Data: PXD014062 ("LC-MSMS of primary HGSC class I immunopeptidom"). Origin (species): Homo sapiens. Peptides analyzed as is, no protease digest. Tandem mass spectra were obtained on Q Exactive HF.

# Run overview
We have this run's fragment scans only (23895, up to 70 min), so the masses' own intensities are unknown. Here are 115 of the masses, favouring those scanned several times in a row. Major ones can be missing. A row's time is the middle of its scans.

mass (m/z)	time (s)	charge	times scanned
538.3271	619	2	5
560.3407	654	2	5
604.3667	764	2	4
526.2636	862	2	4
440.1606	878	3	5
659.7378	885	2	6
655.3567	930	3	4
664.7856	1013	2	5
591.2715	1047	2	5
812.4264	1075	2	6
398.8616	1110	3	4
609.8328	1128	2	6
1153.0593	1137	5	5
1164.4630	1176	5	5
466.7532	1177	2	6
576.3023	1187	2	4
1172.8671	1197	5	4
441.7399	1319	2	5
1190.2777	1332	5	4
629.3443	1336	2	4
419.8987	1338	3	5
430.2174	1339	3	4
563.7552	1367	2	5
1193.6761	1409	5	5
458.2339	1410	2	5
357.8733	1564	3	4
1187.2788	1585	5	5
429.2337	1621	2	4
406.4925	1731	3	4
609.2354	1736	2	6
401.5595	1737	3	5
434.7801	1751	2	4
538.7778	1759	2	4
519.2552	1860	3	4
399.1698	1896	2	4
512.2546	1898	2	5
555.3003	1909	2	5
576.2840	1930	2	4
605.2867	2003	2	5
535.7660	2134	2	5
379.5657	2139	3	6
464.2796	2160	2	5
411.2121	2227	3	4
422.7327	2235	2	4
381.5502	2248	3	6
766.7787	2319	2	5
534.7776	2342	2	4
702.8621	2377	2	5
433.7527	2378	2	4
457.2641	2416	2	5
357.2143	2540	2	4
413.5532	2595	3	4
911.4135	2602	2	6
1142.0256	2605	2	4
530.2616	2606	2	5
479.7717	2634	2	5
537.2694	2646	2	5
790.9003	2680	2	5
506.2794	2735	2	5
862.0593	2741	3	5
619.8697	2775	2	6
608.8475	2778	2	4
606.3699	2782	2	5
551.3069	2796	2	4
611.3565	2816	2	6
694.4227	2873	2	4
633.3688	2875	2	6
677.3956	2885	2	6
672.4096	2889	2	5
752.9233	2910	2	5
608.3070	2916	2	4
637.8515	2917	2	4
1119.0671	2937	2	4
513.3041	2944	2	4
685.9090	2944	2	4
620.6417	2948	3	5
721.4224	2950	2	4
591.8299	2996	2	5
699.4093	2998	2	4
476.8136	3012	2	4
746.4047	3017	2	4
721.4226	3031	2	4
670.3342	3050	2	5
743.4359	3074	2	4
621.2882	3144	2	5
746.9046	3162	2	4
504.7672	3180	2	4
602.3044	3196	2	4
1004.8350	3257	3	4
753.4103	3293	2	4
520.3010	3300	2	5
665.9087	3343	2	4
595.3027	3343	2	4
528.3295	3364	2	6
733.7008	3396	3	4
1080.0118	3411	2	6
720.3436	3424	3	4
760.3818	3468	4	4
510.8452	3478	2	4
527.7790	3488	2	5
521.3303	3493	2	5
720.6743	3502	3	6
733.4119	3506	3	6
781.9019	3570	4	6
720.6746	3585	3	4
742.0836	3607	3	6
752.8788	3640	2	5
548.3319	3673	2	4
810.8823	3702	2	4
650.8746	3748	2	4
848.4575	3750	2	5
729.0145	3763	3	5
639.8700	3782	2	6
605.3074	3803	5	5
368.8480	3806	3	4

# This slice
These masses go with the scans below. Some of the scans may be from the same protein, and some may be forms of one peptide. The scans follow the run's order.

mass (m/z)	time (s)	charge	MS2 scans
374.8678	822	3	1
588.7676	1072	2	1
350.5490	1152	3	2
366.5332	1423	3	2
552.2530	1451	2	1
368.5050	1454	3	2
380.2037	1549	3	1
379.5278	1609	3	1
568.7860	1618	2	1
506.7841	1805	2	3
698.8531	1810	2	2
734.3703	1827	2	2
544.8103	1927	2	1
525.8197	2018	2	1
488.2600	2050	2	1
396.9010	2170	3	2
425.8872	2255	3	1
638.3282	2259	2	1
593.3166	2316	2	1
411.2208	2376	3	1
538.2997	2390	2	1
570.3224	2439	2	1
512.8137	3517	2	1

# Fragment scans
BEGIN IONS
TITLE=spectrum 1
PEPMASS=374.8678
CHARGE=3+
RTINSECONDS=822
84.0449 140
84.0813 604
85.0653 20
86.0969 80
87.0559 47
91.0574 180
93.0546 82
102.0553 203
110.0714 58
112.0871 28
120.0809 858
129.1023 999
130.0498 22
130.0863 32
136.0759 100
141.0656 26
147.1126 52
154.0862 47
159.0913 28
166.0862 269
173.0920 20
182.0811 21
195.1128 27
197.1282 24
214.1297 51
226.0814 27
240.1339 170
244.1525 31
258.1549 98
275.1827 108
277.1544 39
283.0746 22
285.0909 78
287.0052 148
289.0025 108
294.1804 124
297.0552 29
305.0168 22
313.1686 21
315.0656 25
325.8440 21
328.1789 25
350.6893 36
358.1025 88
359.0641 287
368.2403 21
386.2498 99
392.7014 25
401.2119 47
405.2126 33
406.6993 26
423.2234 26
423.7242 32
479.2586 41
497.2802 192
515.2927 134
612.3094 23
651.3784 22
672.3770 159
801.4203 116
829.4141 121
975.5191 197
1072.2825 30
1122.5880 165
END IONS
Candidates: {"RTKENAEKF": 0.99}
Fragment assignments: 166.09 -> y1; 294.18 -> y2; 423.22 -> y3; 258.15 -> b2; 386.25 -> b3; 515.29 -> b4; 350.69 -> b6++; 829.41 -> b7; 479.26 -> b8++; 277.15 -> y2-NH3; 405.21 -> y3-H2O; 368.24 -> b3-H2O; 497.28 -> b4-H2O; 612.31 -> b5-NH3; 406.70 -> b7-NH3++; 801.42 -> a7; 1122.59 -> prec; 84.04 -> immonium E-H2O; 84.08 -> immonium K-NH3; 87.06 -> immonium N; 102.06 -> immonium E; 112.09 -> immonium R-NH3; 120.08 -> immonium F

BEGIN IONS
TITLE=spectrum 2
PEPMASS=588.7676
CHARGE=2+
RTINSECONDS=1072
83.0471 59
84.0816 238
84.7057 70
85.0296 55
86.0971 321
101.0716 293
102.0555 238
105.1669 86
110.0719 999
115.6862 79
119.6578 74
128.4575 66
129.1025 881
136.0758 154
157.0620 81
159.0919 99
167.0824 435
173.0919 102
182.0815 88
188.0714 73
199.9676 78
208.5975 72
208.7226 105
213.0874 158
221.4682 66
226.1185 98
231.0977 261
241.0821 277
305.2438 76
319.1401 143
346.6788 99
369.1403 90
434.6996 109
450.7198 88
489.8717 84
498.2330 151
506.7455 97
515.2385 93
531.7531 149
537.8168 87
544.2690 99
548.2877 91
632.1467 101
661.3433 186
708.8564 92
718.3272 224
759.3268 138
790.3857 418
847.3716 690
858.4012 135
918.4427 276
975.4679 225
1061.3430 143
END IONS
Candidates: {"EEQESRVHY": 0.99}
Fragment assignments: 182.08 -> y1; 319.14 -> y2; 661.34 -> y5; 790.39 -> y6; 918.44 -> y7; 759.33 -> b6; 858.40 -> b7; 498.23 -> b8++; 450.72 -> y7-H2O++; 515.24 -> y8-H2O++; 241.08 -> b2-H2O; 369.14 -> b3-H2O; 102.06 -> a1; 231.10 -> a2; 101.07 -> immonium Q; 110.07 -> immonium H; 136.08 -> immonium Y

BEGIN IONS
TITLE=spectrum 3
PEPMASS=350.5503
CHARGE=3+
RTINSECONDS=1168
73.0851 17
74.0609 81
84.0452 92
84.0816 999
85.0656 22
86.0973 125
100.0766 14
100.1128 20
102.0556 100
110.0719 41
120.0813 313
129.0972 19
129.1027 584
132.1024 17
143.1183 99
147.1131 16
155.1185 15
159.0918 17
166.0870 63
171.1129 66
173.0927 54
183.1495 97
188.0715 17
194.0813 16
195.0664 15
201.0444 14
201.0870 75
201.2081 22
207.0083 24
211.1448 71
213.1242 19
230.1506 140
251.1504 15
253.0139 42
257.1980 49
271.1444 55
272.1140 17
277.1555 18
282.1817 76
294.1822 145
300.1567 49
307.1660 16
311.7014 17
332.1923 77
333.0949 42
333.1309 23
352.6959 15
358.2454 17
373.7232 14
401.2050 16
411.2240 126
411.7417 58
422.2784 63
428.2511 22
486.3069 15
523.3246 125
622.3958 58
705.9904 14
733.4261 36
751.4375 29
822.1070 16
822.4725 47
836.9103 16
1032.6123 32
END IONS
Candidates: {"KVAEVTKKF": 0.99}
Fragment assignments: 166.09 -> y1; 294.18 -> y2; 422.28 -> y3; 523.32 -> y4; 622.40 -> y5; 311.70 -> y5++; 751.44 -> y6; 251.15 -> y6+++; 822.47 -> y7; 411.74 -> y7++; 428.25 -> b4; 277.16 -> y2-NH3; 733.43 -> y6-H2O; 211.14 -> b2-NH3; 282.18 -> b3-NH3; 411.22 -> b4-NH3; 300.16 -> int(VAE); 358.25 -> int(TKK); 401.21 -> int(AEVT); 74.06 -> immonium T; 84.05 -> immonium E-H2O; 84.08 -> immonium K-NH3; 102.06 -> immonium E; 120.08 -> immonium F

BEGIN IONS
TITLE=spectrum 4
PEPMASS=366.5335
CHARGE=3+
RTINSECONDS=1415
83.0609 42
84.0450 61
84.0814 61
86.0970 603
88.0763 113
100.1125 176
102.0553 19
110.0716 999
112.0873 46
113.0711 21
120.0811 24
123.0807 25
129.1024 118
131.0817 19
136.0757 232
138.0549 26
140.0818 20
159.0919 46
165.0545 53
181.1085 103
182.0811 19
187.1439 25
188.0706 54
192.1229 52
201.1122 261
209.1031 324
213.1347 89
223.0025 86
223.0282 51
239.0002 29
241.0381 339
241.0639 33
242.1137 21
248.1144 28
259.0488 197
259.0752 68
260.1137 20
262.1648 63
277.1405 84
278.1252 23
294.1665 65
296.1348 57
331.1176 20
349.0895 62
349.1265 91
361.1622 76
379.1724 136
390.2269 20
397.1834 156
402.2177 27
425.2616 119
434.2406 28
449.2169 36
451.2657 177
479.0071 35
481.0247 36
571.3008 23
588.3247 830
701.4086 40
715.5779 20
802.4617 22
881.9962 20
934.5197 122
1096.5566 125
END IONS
Candidates: {"HASTLHRLY": 0.99}
Fragment assignments: 182.08 -> y1; 451.27 -> y3; 588.32 -> y4; 701.41 -> y5; 802.46 -> y6; 209.10 -> b2; 296.13 -> b3; 397.18 -> b4; 402.22 -> b7++; 434.24 -> y3-NH3; 571.30 -> y4-NH3; 278.13 -> b3-H2O; 379.17 -> b4-H2O; 181.11 -> a2; 294.17 -> int(HR); 86.10 -> immonium L/I; 110.07 -> immonium H; 112.09 -> immonium R-NH3; 136.08 -> immonium Y

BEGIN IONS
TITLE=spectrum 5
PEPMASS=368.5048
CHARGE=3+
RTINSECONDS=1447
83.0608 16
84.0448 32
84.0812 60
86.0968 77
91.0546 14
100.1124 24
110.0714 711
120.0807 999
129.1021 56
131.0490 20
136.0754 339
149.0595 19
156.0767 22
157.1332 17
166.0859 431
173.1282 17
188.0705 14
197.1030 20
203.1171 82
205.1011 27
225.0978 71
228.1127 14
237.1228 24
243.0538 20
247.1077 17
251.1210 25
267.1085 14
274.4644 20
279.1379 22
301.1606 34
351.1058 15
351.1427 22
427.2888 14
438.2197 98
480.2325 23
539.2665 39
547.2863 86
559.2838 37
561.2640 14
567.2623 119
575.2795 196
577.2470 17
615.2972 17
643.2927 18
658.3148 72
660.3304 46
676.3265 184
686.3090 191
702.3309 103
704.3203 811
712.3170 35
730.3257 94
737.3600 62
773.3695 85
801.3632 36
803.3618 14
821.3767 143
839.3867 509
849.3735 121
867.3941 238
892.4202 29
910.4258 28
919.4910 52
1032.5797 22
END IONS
Candidates: {"HSGRHEYAF": 0.99}
Fragment assignments: 166.09 -> y1; 237.12 -> y2; 225.10 -> b2; 438.22 -> b4; 575.28 -> b5; 704.32 -> b6; 279.14 -> b5-H2O++; 686.31 -> b6-H2O; 849.37 -> b7-H2O; 197.10 -> a2; 547.29 -> a5; 676.33 -> a6; 267.11 -> int(HE); 301.16 -> int(SGR); 480.23 -> int(GRHE); 84.04 -> immonium E-H2O; 110.07 -> immonium H; 120.08 -> immonium F; 136.08 -> immonium Y

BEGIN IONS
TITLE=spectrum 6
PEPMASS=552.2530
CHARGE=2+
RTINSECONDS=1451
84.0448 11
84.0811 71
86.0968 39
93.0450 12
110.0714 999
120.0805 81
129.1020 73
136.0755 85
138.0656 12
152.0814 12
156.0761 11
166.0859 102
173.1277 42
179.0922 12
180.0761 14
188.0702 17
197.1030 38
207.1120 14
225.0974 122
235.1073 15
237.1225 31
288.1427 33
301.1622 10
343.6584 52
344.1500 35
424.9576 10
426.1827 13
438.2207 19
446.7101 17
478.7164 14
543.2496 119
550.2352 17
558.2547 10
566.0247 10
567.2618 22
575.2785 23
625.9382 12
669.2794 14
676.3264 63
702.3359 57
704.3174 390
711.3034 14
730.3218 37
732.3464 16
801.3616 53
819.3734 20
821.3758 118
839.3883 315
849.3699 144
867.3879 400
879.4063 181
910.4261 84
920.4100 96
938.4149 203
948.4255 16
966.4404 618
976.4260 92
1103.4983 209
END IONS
Same neutral mass as scan 5, in a different charge state and at about the same time. Recurring here: that scan's b2, b4, b5, b6, y1 and y2.
Candidates: {"HSGRHEYAF": 0.99}
Fragment assignments: 166.09 -> y1; 237.12 -> y2; 879.41 -> y7; 966.44 -> y8; 225.10 -> b2; 438.22 -> b4; 575.28 -> b5; 288.14 -> b5++; 704.32 -> b6; 867.39 -> b7; 938.41 -> b8; 948.43 -> y8-H2O; 558.25 -> b5-NH3; 343.66 -> b6-H2O++; 344.15 -> b6-NH3++; 849.37 -> b7-H2O; 920.41 -> b8-H2O; 197.10 -> a2; 676.33 -> a6; 839.39 -> a7; 910.43 -> a8; 543.25 -> prec-H2O++; 1103.50 -> prec; 207.11 -> int(YA-CO); 235.11 -> int(YA); 301.16 -> int(SGR); 84.04 -> immonium E-H2O; 110.07 -> immonium H; 120.08 -> immonium F; 136.08 -> immonium Y

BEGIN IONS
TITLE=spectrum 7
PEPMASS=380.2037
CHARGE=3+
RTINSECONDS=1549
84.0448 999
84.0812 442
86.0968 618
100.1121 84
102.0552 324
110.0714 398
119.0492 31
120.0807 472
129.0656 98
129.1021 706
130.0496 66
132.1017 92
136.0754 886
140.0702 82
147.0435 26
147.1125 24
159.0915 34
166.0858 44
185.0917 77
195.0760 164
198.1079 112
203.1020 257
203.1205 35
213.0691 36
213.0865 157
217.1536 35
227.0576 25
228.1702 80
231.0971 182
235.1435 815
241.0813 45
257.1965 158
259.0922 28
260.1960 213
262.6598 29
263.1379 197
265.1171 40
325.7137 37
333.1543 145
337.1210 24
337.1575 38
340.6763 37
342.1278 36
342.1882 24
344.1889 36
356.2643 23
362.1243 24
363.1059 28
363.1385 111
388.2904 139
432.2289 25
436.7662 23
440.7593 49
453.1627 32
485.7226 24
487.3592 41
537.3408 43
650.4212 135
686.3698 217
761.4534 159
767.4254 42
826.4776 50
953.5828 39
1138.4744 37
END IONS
Candidates: {"EETEYVKKI": 0.99}
Fragment assignments: 132.10 -> y1; 260.20 -> y2; 388.29 -> y3; 487.36 -> y4; 650.42 -> y5; 325.71 -> y5++; 440.76 -> y7++; 259.09 -> b2; 761.45 -> y6-H2O; 241.08 -> b2-H2O; 342.13 -> b3-H2O; 102.06 -> a1; 231.10 -> a2; 356.26 -> int(VKK); 84.04 -> immonium E-H2O; 84.08 -> immonium K-NH3; 86.10 -> immonium L/I; 136.08 -> immonium Y

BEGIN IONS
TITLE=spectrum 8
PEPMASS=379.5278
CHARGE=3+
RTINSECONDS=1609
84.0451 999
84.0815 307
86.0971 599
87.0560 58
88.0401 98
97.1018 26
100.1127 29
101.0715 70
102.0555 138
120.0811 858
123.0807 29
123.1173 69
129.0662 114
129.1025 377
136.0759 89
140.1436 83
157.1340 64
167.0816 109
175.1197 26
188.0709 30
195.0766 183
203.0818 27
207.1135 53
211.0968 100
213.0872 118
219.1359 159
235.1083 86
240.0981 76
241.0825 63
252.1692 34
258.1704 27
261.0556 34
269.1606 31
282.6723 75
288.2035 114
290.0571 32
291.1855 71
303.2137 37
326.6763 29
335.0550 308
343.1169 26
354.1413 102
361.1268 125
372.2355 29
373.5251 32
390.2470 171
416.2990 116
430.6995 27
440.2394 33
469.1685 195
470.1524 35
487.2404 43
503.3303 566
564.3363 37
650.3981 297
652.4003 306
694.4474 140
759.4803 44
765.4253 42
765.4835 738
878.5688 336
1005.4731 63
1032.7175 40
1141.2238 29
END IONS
Candidates: {"QENDFSKRI": 0.99}
Fragment assignments: 288.20 -> y2; 416.30 -> y3; 503.33 -> y4; 252.17 -> y4++; 650.40 -> y5; 765.43 -> y6; 440.24 -> y7++; 1005.47 -> b8; 240.10 -> b2-H2O; 241.08 -> b2-NH3; 354.14 -> b3-H2O; 469.17 -> b4-H2O; 470.15 -> b4-NH3; 101.07 -> a1; 373.53 -> prec-H2O+++; 372.24 -> int(SKR); 84.05 -> immonium E-H2O; 84.08 -> immonium K-NH3; 86.10 -> immonium L/I; 87.06 -> immonium N; 88.04 -> immonium D; 102.06 -> immonium E; 120.08 -> immonium F

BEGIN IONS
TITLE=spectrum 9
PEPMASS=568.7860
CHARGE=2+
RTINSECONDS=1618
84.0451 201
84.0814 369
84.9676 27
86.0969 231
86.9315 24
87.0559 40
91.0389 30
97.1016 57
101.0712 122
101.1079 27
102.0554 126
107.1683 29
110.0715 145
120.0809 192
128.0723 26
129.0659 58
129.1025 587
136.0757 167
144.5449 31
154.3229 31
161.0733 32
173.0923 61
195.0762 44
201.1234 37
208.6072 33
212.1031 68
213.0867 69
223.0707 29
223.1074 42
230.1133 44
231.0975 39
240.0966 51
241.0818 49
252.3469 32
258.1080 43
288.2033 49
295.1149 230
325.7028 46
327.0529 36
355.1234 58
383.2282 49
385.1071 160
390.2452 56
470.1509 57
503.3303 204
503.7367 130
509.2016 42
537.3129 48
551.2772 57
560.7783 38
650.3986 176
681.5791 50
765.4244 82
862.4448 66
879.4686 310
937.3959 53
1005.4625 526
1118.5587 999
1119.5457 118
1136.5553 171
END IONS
The same neutral mass as scan 8, in a different charge state and at about the same time. The peaks in common include scan 8's y2, y4, y5 and y6.
Candidates: {"QENDFSKRI": 0.99}
Fragment assignments: 288.20 -> y2; 503.33 -> y4; 650.40 -> y5; 325.70 -> y5++; 765.42 -> y6; 879.47 -> y7; 258.11 -> b2; 862.44 -> y7-NH3; 240.10 -> b2-H2O; 241.08 -> b2-NH3; 355.12 -> b3-NH3; 470.15 -> b4-NH3; 101.07 -> a1; 230.11 -> a2; 84.05 -> immonium E-H2O; 84.08 -> immonium K-NH3; 86.10 -> immonium L/I; 87.06 -> immonium N; 101.11 -> immonium K; 102.06 -> immonium E; 120.08 -> immonium F

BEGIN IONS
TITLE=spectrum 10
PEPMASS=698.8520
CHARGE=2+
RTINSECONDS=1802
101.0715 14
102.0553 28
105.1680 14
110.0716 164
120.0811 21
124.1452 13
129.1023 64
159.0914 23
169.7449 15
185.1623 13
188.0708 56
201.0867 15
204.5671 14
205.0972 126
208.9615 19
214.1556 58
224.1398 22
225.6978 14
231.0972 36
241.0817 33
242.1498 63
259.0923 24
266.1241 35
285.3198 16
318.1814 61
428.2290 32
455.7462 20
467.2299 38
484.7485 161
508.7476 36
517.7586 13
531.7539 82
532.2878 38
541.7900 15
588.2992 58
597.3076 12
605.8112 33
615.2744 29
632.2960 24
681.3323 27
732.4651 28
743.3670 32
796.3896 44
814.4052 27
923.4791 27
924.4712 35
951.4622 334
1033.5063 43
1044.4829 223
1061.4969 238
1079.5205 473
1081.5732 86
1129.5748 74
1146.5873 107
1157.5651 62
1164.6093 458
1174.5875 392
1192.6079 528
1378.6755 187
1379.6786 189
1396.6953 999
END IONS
Candidates: {"EEEARKAHQLW": 0.99}
Fragment assignments: 205.10 -> y1; 318.18 -> y2; 259.09 -> b2; 615.27 -> b5; 743.37 -> b6; 814.41 -> b7; 951.46 -> b8; 1079.52 -> b9; 1192.61 -> b10; 428.23 -> y3-H2O; 241.08 -> b2-H2O; 796.39 -> b7-H2O; 467.23 -> b8-H2O++; 531.75 -> b9-NH3++; 1174.59 -> b10-H2O; 588.30 -> b10-NH3++; 102.06 -> a1; 231.10 -> a2; 1164.61 -> a10; 1396.70 -> prec; 201.09 -> int(EA); 214.16 -> int(QL-CO); 242.15 -> int(QL); 266.12 -> int(HQ); 101.07 -> immonium Q; 110.07 -> immonium H; 159.09 -> immonium W

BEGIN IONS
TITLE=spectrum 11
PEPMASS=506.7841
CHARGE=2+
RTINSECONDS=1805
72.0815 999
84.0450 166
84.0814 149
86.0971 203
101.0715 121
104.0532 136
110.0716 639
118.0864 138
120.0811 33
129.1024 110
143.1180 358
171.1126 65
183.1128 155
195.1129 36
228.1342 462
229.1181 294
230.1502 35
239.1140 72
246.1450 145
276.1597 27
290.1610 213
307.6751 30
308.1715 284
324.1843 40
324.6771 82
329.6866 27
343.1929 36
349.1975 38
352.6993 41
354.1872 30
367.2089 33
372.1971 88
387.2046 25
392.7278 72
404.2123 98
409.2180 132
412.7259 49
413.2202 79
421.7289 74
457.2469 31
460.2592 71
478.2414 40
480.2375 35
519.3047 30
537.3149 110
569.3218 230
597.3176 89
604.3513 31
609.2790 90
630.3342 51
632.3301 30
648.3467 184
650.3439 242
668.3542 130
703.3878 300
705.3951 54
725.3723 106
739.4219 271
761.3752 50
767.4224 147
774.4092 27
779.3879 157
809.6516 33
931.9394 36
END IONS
Candidates: {"GLHTKMVQV": 0.99}
Fragment assignments: 118.09 -> y1; 246.15 -> y2; 604.35 -> y5; 705.40 -> y6; 421.73 -> y7++; 171.11 -> b2; 308.17 -> b3; 409.22 -> b4; 537.31 -> b5; 668.35 -> b6; 767.42 -> b7; 228.13 -> y2-H2O; 229.12 -> y2-NH3; 412.73 -> y7-H2O++; 413.22 -> y7-NH3++; 290.16 -> b3-H2O; 519.30 -> b5-H2O; 650.34 -> b6-H2O; 143.12 -> a2; 230.15 -> int(TK); 239.11 -> int(HT); 349.20 -> int(HTK-H2O); 367.21 -> int(HTK); 460.26 -> int(TKMV); 72.08 -> immonium V; 84.05 -> immonium Q-NH3; 84.08 -> immonium K-NH3; 86.10 -> immonium L/I; 101.07 -> immonium Q; 104.05 -> immonium M; 110.07 -> immonium H

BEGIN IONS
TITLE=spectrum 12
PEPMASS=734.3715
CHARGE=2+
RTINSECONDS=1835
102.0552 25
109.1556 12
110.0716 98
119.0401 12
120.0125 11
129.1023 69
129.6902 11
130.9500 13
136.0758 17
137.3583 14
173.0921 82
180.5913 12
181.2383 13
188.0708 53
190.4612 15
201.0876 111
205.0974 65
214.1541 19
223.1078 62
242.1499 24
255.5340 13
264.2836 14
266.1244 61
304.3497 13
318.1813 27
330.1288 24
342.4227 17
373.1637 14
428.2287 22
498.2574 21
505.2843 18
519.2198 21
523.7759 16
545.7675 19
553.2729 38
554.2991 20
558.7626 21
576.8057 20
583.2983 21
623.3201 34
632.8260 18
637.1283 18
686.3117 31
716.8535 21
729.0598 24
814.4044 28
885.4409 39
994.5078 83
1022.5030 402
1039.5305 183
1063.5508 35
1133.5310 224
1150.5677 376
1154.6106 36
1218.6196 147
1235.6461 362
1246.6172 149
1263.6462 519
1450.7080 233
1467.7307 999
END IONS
Relative to scan 10, the neutral mass is about 71.04 Da heavier. The peaks in common include scan 10's y1 and y2. Moved by the same mass: that scan's b2 to 330.13 (b3 here), b5 to 686.31 (b6 here), b6 to 814.40 (b7 here), b7 to 885.44 (b8 here), b8 to 1022.50 (b9 here).
Candidates: {"AEEEARKAHQLW": 0.99}
Fragment assignments: 205.10 -> y1; 318.18 -> y2; 583.30 -> y4; 505.28 -> y8++; 201.09 -> b2; 330.13 -> b3; 686.31 -> b6; 814.40 -> b7; 885.44 -> b8; 1022.50 -> b9; 1150.57 -> b10; 1263.65 -> b11; 428.23 -> y3-H2O; 1133.53 -> b10-NH3; 1246.62 -> b11-NH3; 623.32 -> b11-H2O++; 173.09 -> a2; 994.51 -> a9; 1235.65 -> a11; 1467.73 -> prec; 214.15 -> int(QL-CO); 242.15 -> int(QL); 266.12 -> int(HQ); 102.06 -> immonium E; 110.07 -> immonium H

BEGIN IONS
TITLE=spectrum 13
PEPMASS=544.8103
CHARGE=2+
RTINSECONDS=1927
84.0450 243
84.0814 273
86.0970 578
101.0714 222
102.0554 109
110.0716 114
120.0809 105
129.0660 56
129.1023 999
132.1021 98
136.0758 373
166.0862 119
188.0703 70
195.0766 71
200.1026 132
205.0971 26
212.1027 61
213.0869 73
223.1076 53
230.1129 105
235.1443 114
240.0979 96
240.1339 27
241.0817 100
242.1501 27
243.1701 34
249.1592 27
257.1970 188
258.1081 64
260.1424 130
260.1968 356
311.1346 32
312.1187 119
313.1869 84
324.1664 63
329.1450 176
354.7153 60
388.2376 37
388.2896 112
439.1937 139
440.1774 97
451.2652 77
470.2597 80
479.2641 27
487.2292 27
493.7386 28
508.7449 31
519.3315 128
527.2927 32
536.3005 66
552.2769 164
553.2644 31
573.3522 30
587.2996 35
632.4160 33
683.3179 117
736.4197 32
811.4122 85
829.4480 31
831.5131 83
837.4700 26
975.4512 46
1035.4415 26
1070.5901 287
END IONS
Candidates: {"QEAQIMKKL": 0.99}
Fragment assignments: 132.10 -> y1; 260.20 -> y2; 388.29 -> y3; 519.33 -> y4; 632.42 -> y5; 831.51 -> y7; 258.11 -> b2; 329.15 -> b3; 479.26 -> b8++; 243.17 -> y2-NH3; 240.10 -> b2-H2O; 241.08 -> b2-NH3; 311.13 -> b3-H2O; 312.12 -> b3-NH3; 439.19 -> b4-H2O; 440.18 -> b4-NH3; 552.28 -> b5-H2O; 553.26 -> b5-NH3; 683.32 -> b6-H2O; 811.41 -> b7-H2O; 470.26 -> b8-H2O++; 101.07 -> a1; 230.11 -> a2; 536.30 -> prec-NH3++; 200.10 -> int(AQ); 242.15 -> int(QI); 257.20 -> int(KK); 260.14 -> int(MK); 313.19 -> int(AQI); 388.24 -> int(MKK); 84.05 -> immonium E-H2O; 84.08 -> immonium K-NH3; 86.10 -> immonium L/I; 102.06 -> immonium E

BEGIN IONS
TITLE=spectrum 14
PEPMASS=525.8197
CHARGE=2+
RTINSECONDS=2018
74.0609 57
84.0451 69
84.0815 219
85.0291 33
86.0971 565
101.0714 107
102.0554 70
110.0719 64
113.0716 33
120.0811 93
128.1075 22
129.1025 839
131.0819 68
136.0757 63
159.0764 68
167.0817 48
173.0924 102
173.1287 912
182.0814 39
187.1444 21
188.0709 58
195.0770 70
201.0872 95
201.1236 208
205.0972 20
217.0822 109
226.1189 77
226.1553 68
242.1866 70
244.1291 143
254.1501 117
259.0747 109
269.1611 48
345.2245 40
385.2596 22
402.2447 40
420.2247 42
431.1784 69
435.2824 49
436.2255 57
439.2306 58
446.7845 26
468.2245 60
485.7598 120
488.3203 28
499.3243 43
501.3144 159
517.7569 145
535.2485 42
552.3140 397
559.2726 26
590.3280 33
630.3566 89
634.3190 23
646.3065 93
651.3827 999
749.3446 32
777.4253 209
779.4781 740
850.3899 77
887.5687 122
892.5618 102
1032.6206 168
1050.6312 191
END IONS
Candidates: {"GTLKVLRTY": 0.99}
Fragment assignments: 182.08 -> y1; 439.23 -> y3; 552.31 -> y4; 651.38 -> y5; 779.48 -> y6; 892.56 -> y7; 446.78 -> y7++; 159.08 -> b2; 499.32 -> b5; 435.28 -> b8++; 254.15 -> b3-H2O; 131.08 -> a2; 1050.63 -> prec; 74.06 -> immonium T; 84.08 -> immonium K-NH3; 86.10 -> immonium L/I; 136.08 -> immonium Y

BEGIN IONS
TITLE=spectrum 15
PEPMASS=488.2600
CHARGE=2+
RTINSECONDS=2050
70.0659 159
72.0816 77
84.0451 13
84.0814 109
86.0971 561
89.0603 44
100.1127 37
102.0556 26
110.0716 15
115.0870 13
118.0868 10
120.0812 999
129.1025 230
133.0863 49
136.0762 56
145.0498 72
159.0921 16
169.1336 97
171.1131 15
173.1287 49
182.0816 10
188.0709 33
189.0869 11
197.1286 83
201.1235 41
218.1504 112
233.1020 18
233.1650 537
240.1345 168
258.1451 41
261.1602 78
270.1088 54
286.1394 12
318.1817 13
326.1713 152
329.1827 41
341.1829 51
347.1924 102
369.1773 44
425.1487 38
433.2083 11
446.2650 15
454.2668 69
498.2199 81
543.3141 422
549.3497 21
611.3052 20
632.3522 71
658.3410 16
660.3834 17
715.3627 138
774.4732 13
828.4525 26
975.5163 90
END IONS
Candidates: {"FLGDPVEKA": 0.99}
Fragment assignments: 218.15 -> y2; 347.19 -> y3; 446.27 -> y4; 543.31 -> y5; 658.34 -> y6; 715.36 -> y7; 828.45 -> y8; 261.16 -> b2; 318.18 -> b3; 433.21 -> b4; 201.12 -> y2-NH3; 329.18 -> y3-H2O; 233.17 -> a2; 975.52 -> prec; 169.13 -> int(PV-CO); 171.11 -> int(LG); 197.13 -> int(PV); 240.13 -> int(EK-H2O); 258.15 -> int(EK); 270.11 -> int(GDP); 286.14 -> int(LGD); 326.17 -> int(PVE); 369.18 -> int(GDPV); 454.27 -> int(PVEK); 70.07 -> immonium P; 72.08 -> immonium V; 84.05 -> immonium E-H2O; 84.08 -> immonium K-NH3; 86.10 -> immonium L/I; 102.06 -> immonium E; 120.08 -> immonium F

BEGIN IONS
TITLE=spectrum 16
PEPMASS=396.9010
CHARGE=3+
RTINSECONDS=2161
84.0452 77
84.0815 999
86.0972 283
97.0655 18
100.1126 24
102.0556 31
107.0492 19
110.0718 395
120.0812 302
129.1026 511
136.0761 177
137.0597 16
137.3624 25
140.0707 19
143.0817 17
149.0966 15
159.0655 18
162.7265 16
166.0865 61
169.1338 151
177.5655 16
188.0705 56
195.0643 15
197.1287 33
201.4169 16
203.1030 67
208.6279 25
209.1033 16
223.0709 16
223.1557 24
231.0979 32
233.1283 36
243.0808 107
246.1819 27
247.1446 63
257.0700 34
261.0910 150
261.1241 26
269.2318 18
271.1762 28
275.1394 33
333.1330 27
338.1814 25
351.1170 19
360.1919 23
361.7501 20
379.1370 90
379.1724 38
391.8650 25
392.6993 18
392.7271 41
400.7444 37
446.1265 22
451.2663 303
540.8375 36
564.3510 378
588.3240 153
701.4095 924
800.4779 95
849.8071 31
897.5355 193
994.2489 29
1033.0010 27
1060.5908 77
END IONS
Candidates: {"KYPVHIYRL": 0.99}
Fragment assignments: 451.27 -> y3; 564.35 -> y4; 701.41 -> y5; 800.48 -> y6; 400.74 -> y6++; 897.54 -> y7; 1060.59 -> y8; 271.18 -> y2-NH3; 275.14 -> b2-NH3; 169.13 -> int(PV-CO); 197.13 -> int(PV); 233.13 -> int(YP-CO); 261.12 -> int(YP); 360.19 -> int(YPV); 84.08 -> immonium K-NH3; 86.10 -> immonium L/I; 110.07 -> immonium H; 136.08 -> immonium Y

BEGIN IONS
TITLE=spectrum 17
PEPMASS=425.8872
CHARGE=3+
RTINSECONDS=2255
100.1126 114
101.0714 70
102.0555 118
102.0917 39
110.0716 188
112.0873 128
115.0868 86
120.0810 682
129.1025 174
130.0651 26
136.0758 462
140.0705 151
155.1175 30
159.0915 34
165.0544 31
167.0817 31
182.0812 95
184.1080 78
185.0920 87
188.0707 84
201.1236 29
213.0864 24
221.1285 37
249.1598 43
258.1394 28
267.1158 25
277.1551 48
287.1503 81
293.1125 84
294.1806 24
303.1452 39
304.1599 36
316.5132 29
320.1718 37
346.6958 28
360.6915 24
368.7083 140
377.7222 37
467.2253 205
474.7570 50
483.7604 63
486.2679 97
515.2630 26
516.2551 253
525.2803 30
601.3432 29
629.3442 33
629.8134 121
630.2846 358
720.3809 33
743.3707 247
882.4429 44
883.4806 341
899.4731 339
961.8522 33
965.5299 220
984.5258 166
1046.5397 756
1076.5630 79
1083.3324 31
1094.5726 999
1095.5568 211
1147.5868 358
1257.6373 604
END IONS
Candidates: {"QTFRLYREY": 0.99}
Fragment assignments: 182.08 -> y1; 467.23 -> y3; 630.28 -> y4; 743.37 -> y5; 899.47 -> y6; 1046.54 -> y7; 1147.59 -> y8; 965.53 -> b7; 1094.57 -> b8; 293.11 -> y2-H2O; 882.44 -> y6-NH3; 213.09 -> b2-NH3; 516.26 -> b4-NH3; 258.14 -> b4-H2O++; 629.34 -> b5-NH3; 474.76 -> b7-NH3++; 1076.56 -> b8-H2O; 101.07 -> a1; 249.16 -> int(LY-CO); 277.16 -> int(LY); 320.17 -> int(YR); 102.06 -> immonium E; 112.09 -> immonium R-NH3; 120.08 -> immonium F; 136.08 -> immonium Y

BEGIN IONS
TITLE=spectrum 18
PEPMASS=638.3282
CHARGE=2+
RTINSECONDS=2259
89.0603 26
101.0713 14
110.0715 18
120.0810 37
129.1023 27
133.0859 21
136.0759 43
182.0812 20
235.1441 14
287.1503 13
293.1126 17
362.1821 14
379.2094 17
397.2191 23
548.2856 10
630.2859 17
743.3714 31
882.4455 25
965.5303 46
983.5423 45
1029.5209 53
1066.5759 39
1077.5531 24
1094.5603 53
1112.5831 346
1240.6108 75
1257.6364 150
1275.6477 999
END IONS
Same neutral mass as scan 17, in a different charge state and at about the same time. The peaks in common include that scan's b7, y1, y4 and y5.
Candidates: {"QTFRLYREY": 0.99}
Fragment assignments: 182.08 -> y1; 630.29 -> y4; 743.37 -> y5; 965.53 -> b7; 293.11 -> y2-H2O; 882.45 -> y6-NH3; 1029.52 -> y7-NH3; 1077.55 -> b8-NH3; 101.07 -> a1; 1275.65 -> prec; 120.08 -> immonium F; 136.08 -> immonium Y

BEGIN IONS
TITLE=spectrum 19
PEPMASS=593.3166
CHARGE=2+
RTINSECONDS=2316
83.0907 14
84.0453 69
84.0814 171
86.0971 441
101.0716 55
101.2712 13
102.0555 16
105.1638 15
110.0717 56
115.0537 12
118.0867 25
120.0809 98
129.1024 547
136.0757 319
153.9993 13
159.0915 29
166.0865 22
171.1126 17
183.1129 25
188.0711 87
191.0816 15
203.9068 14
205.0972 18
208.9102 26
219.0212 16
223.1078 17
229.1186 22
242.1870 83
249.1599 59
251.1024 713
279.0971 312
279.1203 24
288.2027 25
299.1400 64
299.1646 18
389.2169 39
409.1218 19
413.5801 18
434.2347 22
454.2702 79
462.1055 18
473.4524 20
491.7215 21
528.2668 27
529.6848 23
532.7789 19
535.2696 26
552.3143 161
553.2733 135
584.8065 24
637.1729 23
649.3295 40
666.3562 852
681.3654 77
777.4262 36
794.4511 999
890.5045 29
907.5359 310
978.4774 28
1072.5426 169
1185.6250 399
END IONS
Candidates: {"DYLKNTYRL": 0.95}
Fragment assignments: 288.20 -> y2; 552.31 -> y4; 666.36 -> y5; 794.45 -> y6; 907.54 -> y7; 454.27 -> y7++; 279.10 -> b2; 434.23 -> y3-NH3; 649.33 -> y5-NH3; 777.43 -> y6-NH3; 389.22 -> y6-NH3++; 890.50 -> y7-NH3; 251.10 -> a2; 584.81 -> prec-NH3++; 1185.63 -> prec; 242.19 -> int(LK); 84.08 -> immonium K-NH3; 86.10 -> immonium L/I; 136.08 -> immonium Y

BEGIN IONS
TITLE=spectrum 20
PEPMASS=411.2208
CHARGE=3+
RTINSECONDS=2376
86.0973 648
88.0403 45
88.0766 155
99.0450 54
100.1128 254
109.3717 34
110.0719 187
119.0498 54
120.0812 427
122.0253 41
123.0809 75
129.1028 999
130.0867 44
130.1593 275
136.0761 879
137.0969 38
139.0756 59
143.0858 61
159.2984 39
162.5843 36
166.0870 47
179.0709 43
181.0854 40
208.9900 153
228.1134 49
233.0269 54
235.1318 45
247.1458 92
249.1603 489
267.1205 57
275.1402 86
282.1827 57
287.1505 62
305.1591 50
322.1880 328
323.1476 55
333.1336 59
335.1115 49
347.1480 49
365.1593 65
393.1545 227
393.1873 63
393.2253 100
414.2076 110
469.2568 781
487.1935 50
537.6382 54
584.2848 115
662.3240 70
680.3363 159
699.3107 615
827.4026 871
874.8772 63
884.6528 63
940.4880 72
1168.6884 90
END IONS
Candidates: {"KYIKDDFRF": 0.99}
Fragment assignments: 166.09 -> y1; 322.19 -> y2; 469.26 -> y3; 235.13 -> y3++; 584.28 -> y4; 699.31 -> y5; 827.40 -> y6; 414.21 -> y6++; 940.49 -> y7; 305.16 -> y2-NH3; 275.14 -> b2-NH3; 86.10 -> immonium L/I; 88.04 -> immonium D; 120.08 -> immonium F; 136.08 -> immonium Y

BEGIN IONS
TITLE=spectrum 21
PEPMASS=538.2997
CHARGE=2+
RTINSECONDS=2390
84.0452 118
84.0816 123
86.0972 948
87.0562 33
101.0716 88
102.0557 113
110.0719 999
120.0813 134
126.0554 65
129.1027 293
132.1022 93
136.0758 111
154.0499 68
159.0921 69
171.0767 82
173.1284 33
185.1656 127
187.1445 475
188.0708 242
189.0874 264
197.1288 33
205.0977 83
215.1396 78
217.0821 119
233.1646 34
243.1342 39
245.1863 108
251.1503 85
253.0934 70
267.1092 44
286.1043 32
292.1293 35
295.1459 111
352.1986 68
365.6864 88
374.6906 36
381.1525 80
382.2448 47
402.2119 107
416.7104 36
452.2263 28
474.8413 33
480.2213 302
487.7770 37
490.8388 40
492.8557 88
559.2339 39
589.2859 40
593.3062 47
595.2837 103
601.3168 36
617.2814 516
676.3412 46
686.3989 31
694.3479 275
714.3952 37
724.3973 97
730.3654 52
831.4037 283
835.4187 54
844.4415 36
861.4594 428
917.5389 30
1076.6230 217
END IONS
Candidates: {"TLHDQVHLL": 0.99}
Fragment assignments: 132.10 -> y1; 245.19 -> y2; 382.24 -> y3; 724.40 -> y6; 861.46 -> y7; 487.78 -> y8++; 215.14 -> b2; 352.20 -> b3; 595.28 -> b5; 694.35 -> b6; 831.40 -> b7; 197.13 -> b2-H2O; 676.34 -> b6-H2O; 187.14 -> a2; 251.15 -> int(LH); 253.09 -> int(HD); 381.15 -> int(HDQ); 480.22 -> int(HDQV); 84.05 -> immonium Q-NH3; 86.10 -> immonium L/I; 101.07 -> immonium Q; 110.07 -> immonium H

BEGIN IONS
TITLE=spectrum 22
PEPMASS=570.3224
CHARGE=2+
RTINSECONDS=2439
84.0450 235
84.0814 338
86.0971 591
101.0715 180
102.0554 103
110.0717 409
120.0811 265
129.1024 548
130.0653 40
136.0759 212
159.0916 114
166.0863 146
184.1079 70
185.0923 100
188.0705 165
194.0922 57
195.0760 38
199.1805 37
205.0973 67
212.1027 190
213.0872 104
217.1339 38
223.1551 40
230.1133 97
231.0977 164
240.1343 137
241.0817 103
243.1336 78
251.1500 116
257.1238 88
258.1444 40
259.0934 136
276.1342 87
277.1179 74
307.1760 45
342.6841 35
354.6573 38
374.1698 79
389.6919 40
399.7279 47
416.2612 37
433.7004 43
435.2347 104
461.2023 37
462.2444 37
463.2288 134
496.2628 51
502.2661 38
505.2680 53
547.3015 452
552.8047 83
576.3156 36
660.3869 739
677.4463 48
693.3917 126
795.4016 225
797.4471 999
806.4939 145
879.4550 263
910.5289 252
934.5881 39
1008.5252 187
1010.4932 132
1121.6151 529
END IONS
Candidates: {"QTLHLMRQL": 0.99}
Fragment assignments: 416.26 -> y3; 547.30 -> y4; 660.39 -> y5; 797.45 -> y6; 910.53 -> y7; 230.11 -> b2; 243.13 -> y2-NH3; 212.10 -> b2-H2O; 213.09 -> b2-NH3; 462.24 -> b4-H2O; 463.23 -> b4-NH3; 576.32 -> b5-NH3; 496.26 -> b8-NH3++; 101.07 -> a1; 223.16 -> int(LH-CO); 251.15 -> int(LH); 84.05 -> immonium Q-NH3; 86.10 -> immonium L/I; 110.07 -> immonium H

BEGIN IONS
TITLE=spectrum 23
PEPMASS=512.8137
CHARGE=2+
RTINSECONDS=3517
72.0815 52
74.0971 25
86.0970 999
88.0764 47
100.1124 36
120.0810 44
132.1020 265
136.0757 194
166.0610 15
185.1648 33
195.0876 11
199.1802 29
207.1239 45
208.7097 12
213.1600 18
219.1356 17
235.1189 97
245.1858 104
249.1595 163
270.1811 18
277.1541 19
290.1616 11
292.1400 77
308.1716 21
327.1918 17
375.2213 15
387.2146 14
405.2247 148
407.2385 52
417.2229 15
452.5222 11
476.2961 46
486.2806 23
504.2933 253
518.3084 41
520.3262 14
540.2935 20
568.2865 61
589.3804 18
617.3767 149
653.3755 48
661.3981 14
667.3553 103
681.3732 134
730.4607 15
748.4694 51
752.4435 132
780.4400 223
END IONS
Candidates: {"IYPHGLVLL": 0.75, "RTFYLVLL": 0.05}
Different peptides fit this precursor.
Fragment assignments, taking the likeliest candidate: 132.10 -> y1; 245.19 -> y2; 748.47 -> y7; 277.15 -> b2; 568.29 -> b5; 681.37 -> b6; 780.44 -> b7; 249.16 -> a2; 540.29 -> a5; 653.38 -> a6; 752.44 -> a7; 185.16 -> int(LV-CO); 195.09 -> int(HG); 207.12 -> int(PH-CO); 213.16 -> int(LV); 235.12 -> int(PH); 270.18 -> int(GLV); 292.14 -> int(PHG); 308.17 -> int(HGL); 405.22 -> int(PHGL); 407.24 -> int(HGLV); 504.29 -> int(PHGLV); 617.38 -> int(PHGLVL); 72.08 -> immonium V; 86.10 -> immonium L/I; 136.08 -> immonium Y

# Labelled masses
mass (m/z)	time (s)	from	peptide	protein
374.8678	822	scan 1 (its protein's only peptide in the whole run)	RTKENAEKF	CRYM (rests on one peptide)
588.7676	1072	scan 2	EEQESRVHY	C4A (or a close relative)
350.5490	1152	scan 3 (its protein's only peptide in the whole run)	KVAEVTKKF	HMGCL (rests on one peptide)
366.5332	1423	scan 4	HASTLHRLY	EIF3A
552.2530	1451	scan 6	HSGRHEYAF	ARRDC3
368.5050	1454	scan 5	HSGRHEYAF	ARRDC3
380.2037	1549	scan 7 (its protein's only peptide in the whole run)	EETEYVKKI	CCDC68 (rests on one peptide)
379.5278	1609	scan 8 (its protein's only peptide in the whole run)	QENDFSKRI	ACACA (rests on one peptide)
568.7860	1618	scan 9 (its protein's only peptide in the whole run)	QENDFSKRI	ACACA (rests on one peptide)
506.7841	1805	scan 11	GLHTKMVQV	XDH
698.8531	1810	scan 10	EEEARKAHQLW	IMMT
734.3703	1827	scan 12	AEEEARKAHQLW	IMMT
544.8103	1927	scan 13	QEAQIMKKL	YES1
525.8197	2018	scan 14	GTLKVLRTY	C4A (or a close relative)
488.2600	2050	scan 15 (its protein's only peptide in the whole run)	FLGDPVEKA	EFCAB14 (rests on one peptide)
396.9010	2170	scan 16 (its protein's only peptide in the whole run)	KYPVHIYRL	RAD54B (rests on one peptide)
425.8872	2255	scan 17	QTFRLYREY	GTF3C1
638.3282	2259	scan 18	QTFRLYREY	GTF3C1
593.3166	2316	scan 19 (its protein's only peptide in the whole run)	DYLKNTYRL	DPP4 (rests on one peptide)
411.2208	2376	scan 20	KYIKDDFRF	RIOK3
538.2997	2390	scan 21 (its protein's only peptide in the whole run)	TLHDQVHLL	ESR1 (rests on one peptide)
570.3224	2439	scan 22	QTLHLMRQL	RIOK3
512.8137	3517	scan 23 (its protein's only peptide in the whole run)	IYPHGLVLL (uncertain)	SMS, if the peptide is right (rests on one peptide)

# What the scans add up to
- Scans 2 and 14: 2 peptides of Complement C4-A (C4A, P0C0L4). These scans cover residues 1376-1384 and 1460-1468 of its 1744 residues. Each could also come from a close relative.
- Scans 10 and 12: 2 peptides of MICOS complex subunit MIC60 (IMMT, Q16891). These scans cover residues 559-570 of its 758 residues.
- Scans 20 and 22: 2 peptides of Serine/threonine-protein kinase RIO3 (RIOK3, O14730). These scans cover residues 304-312 and 388-396 of its 519 residues.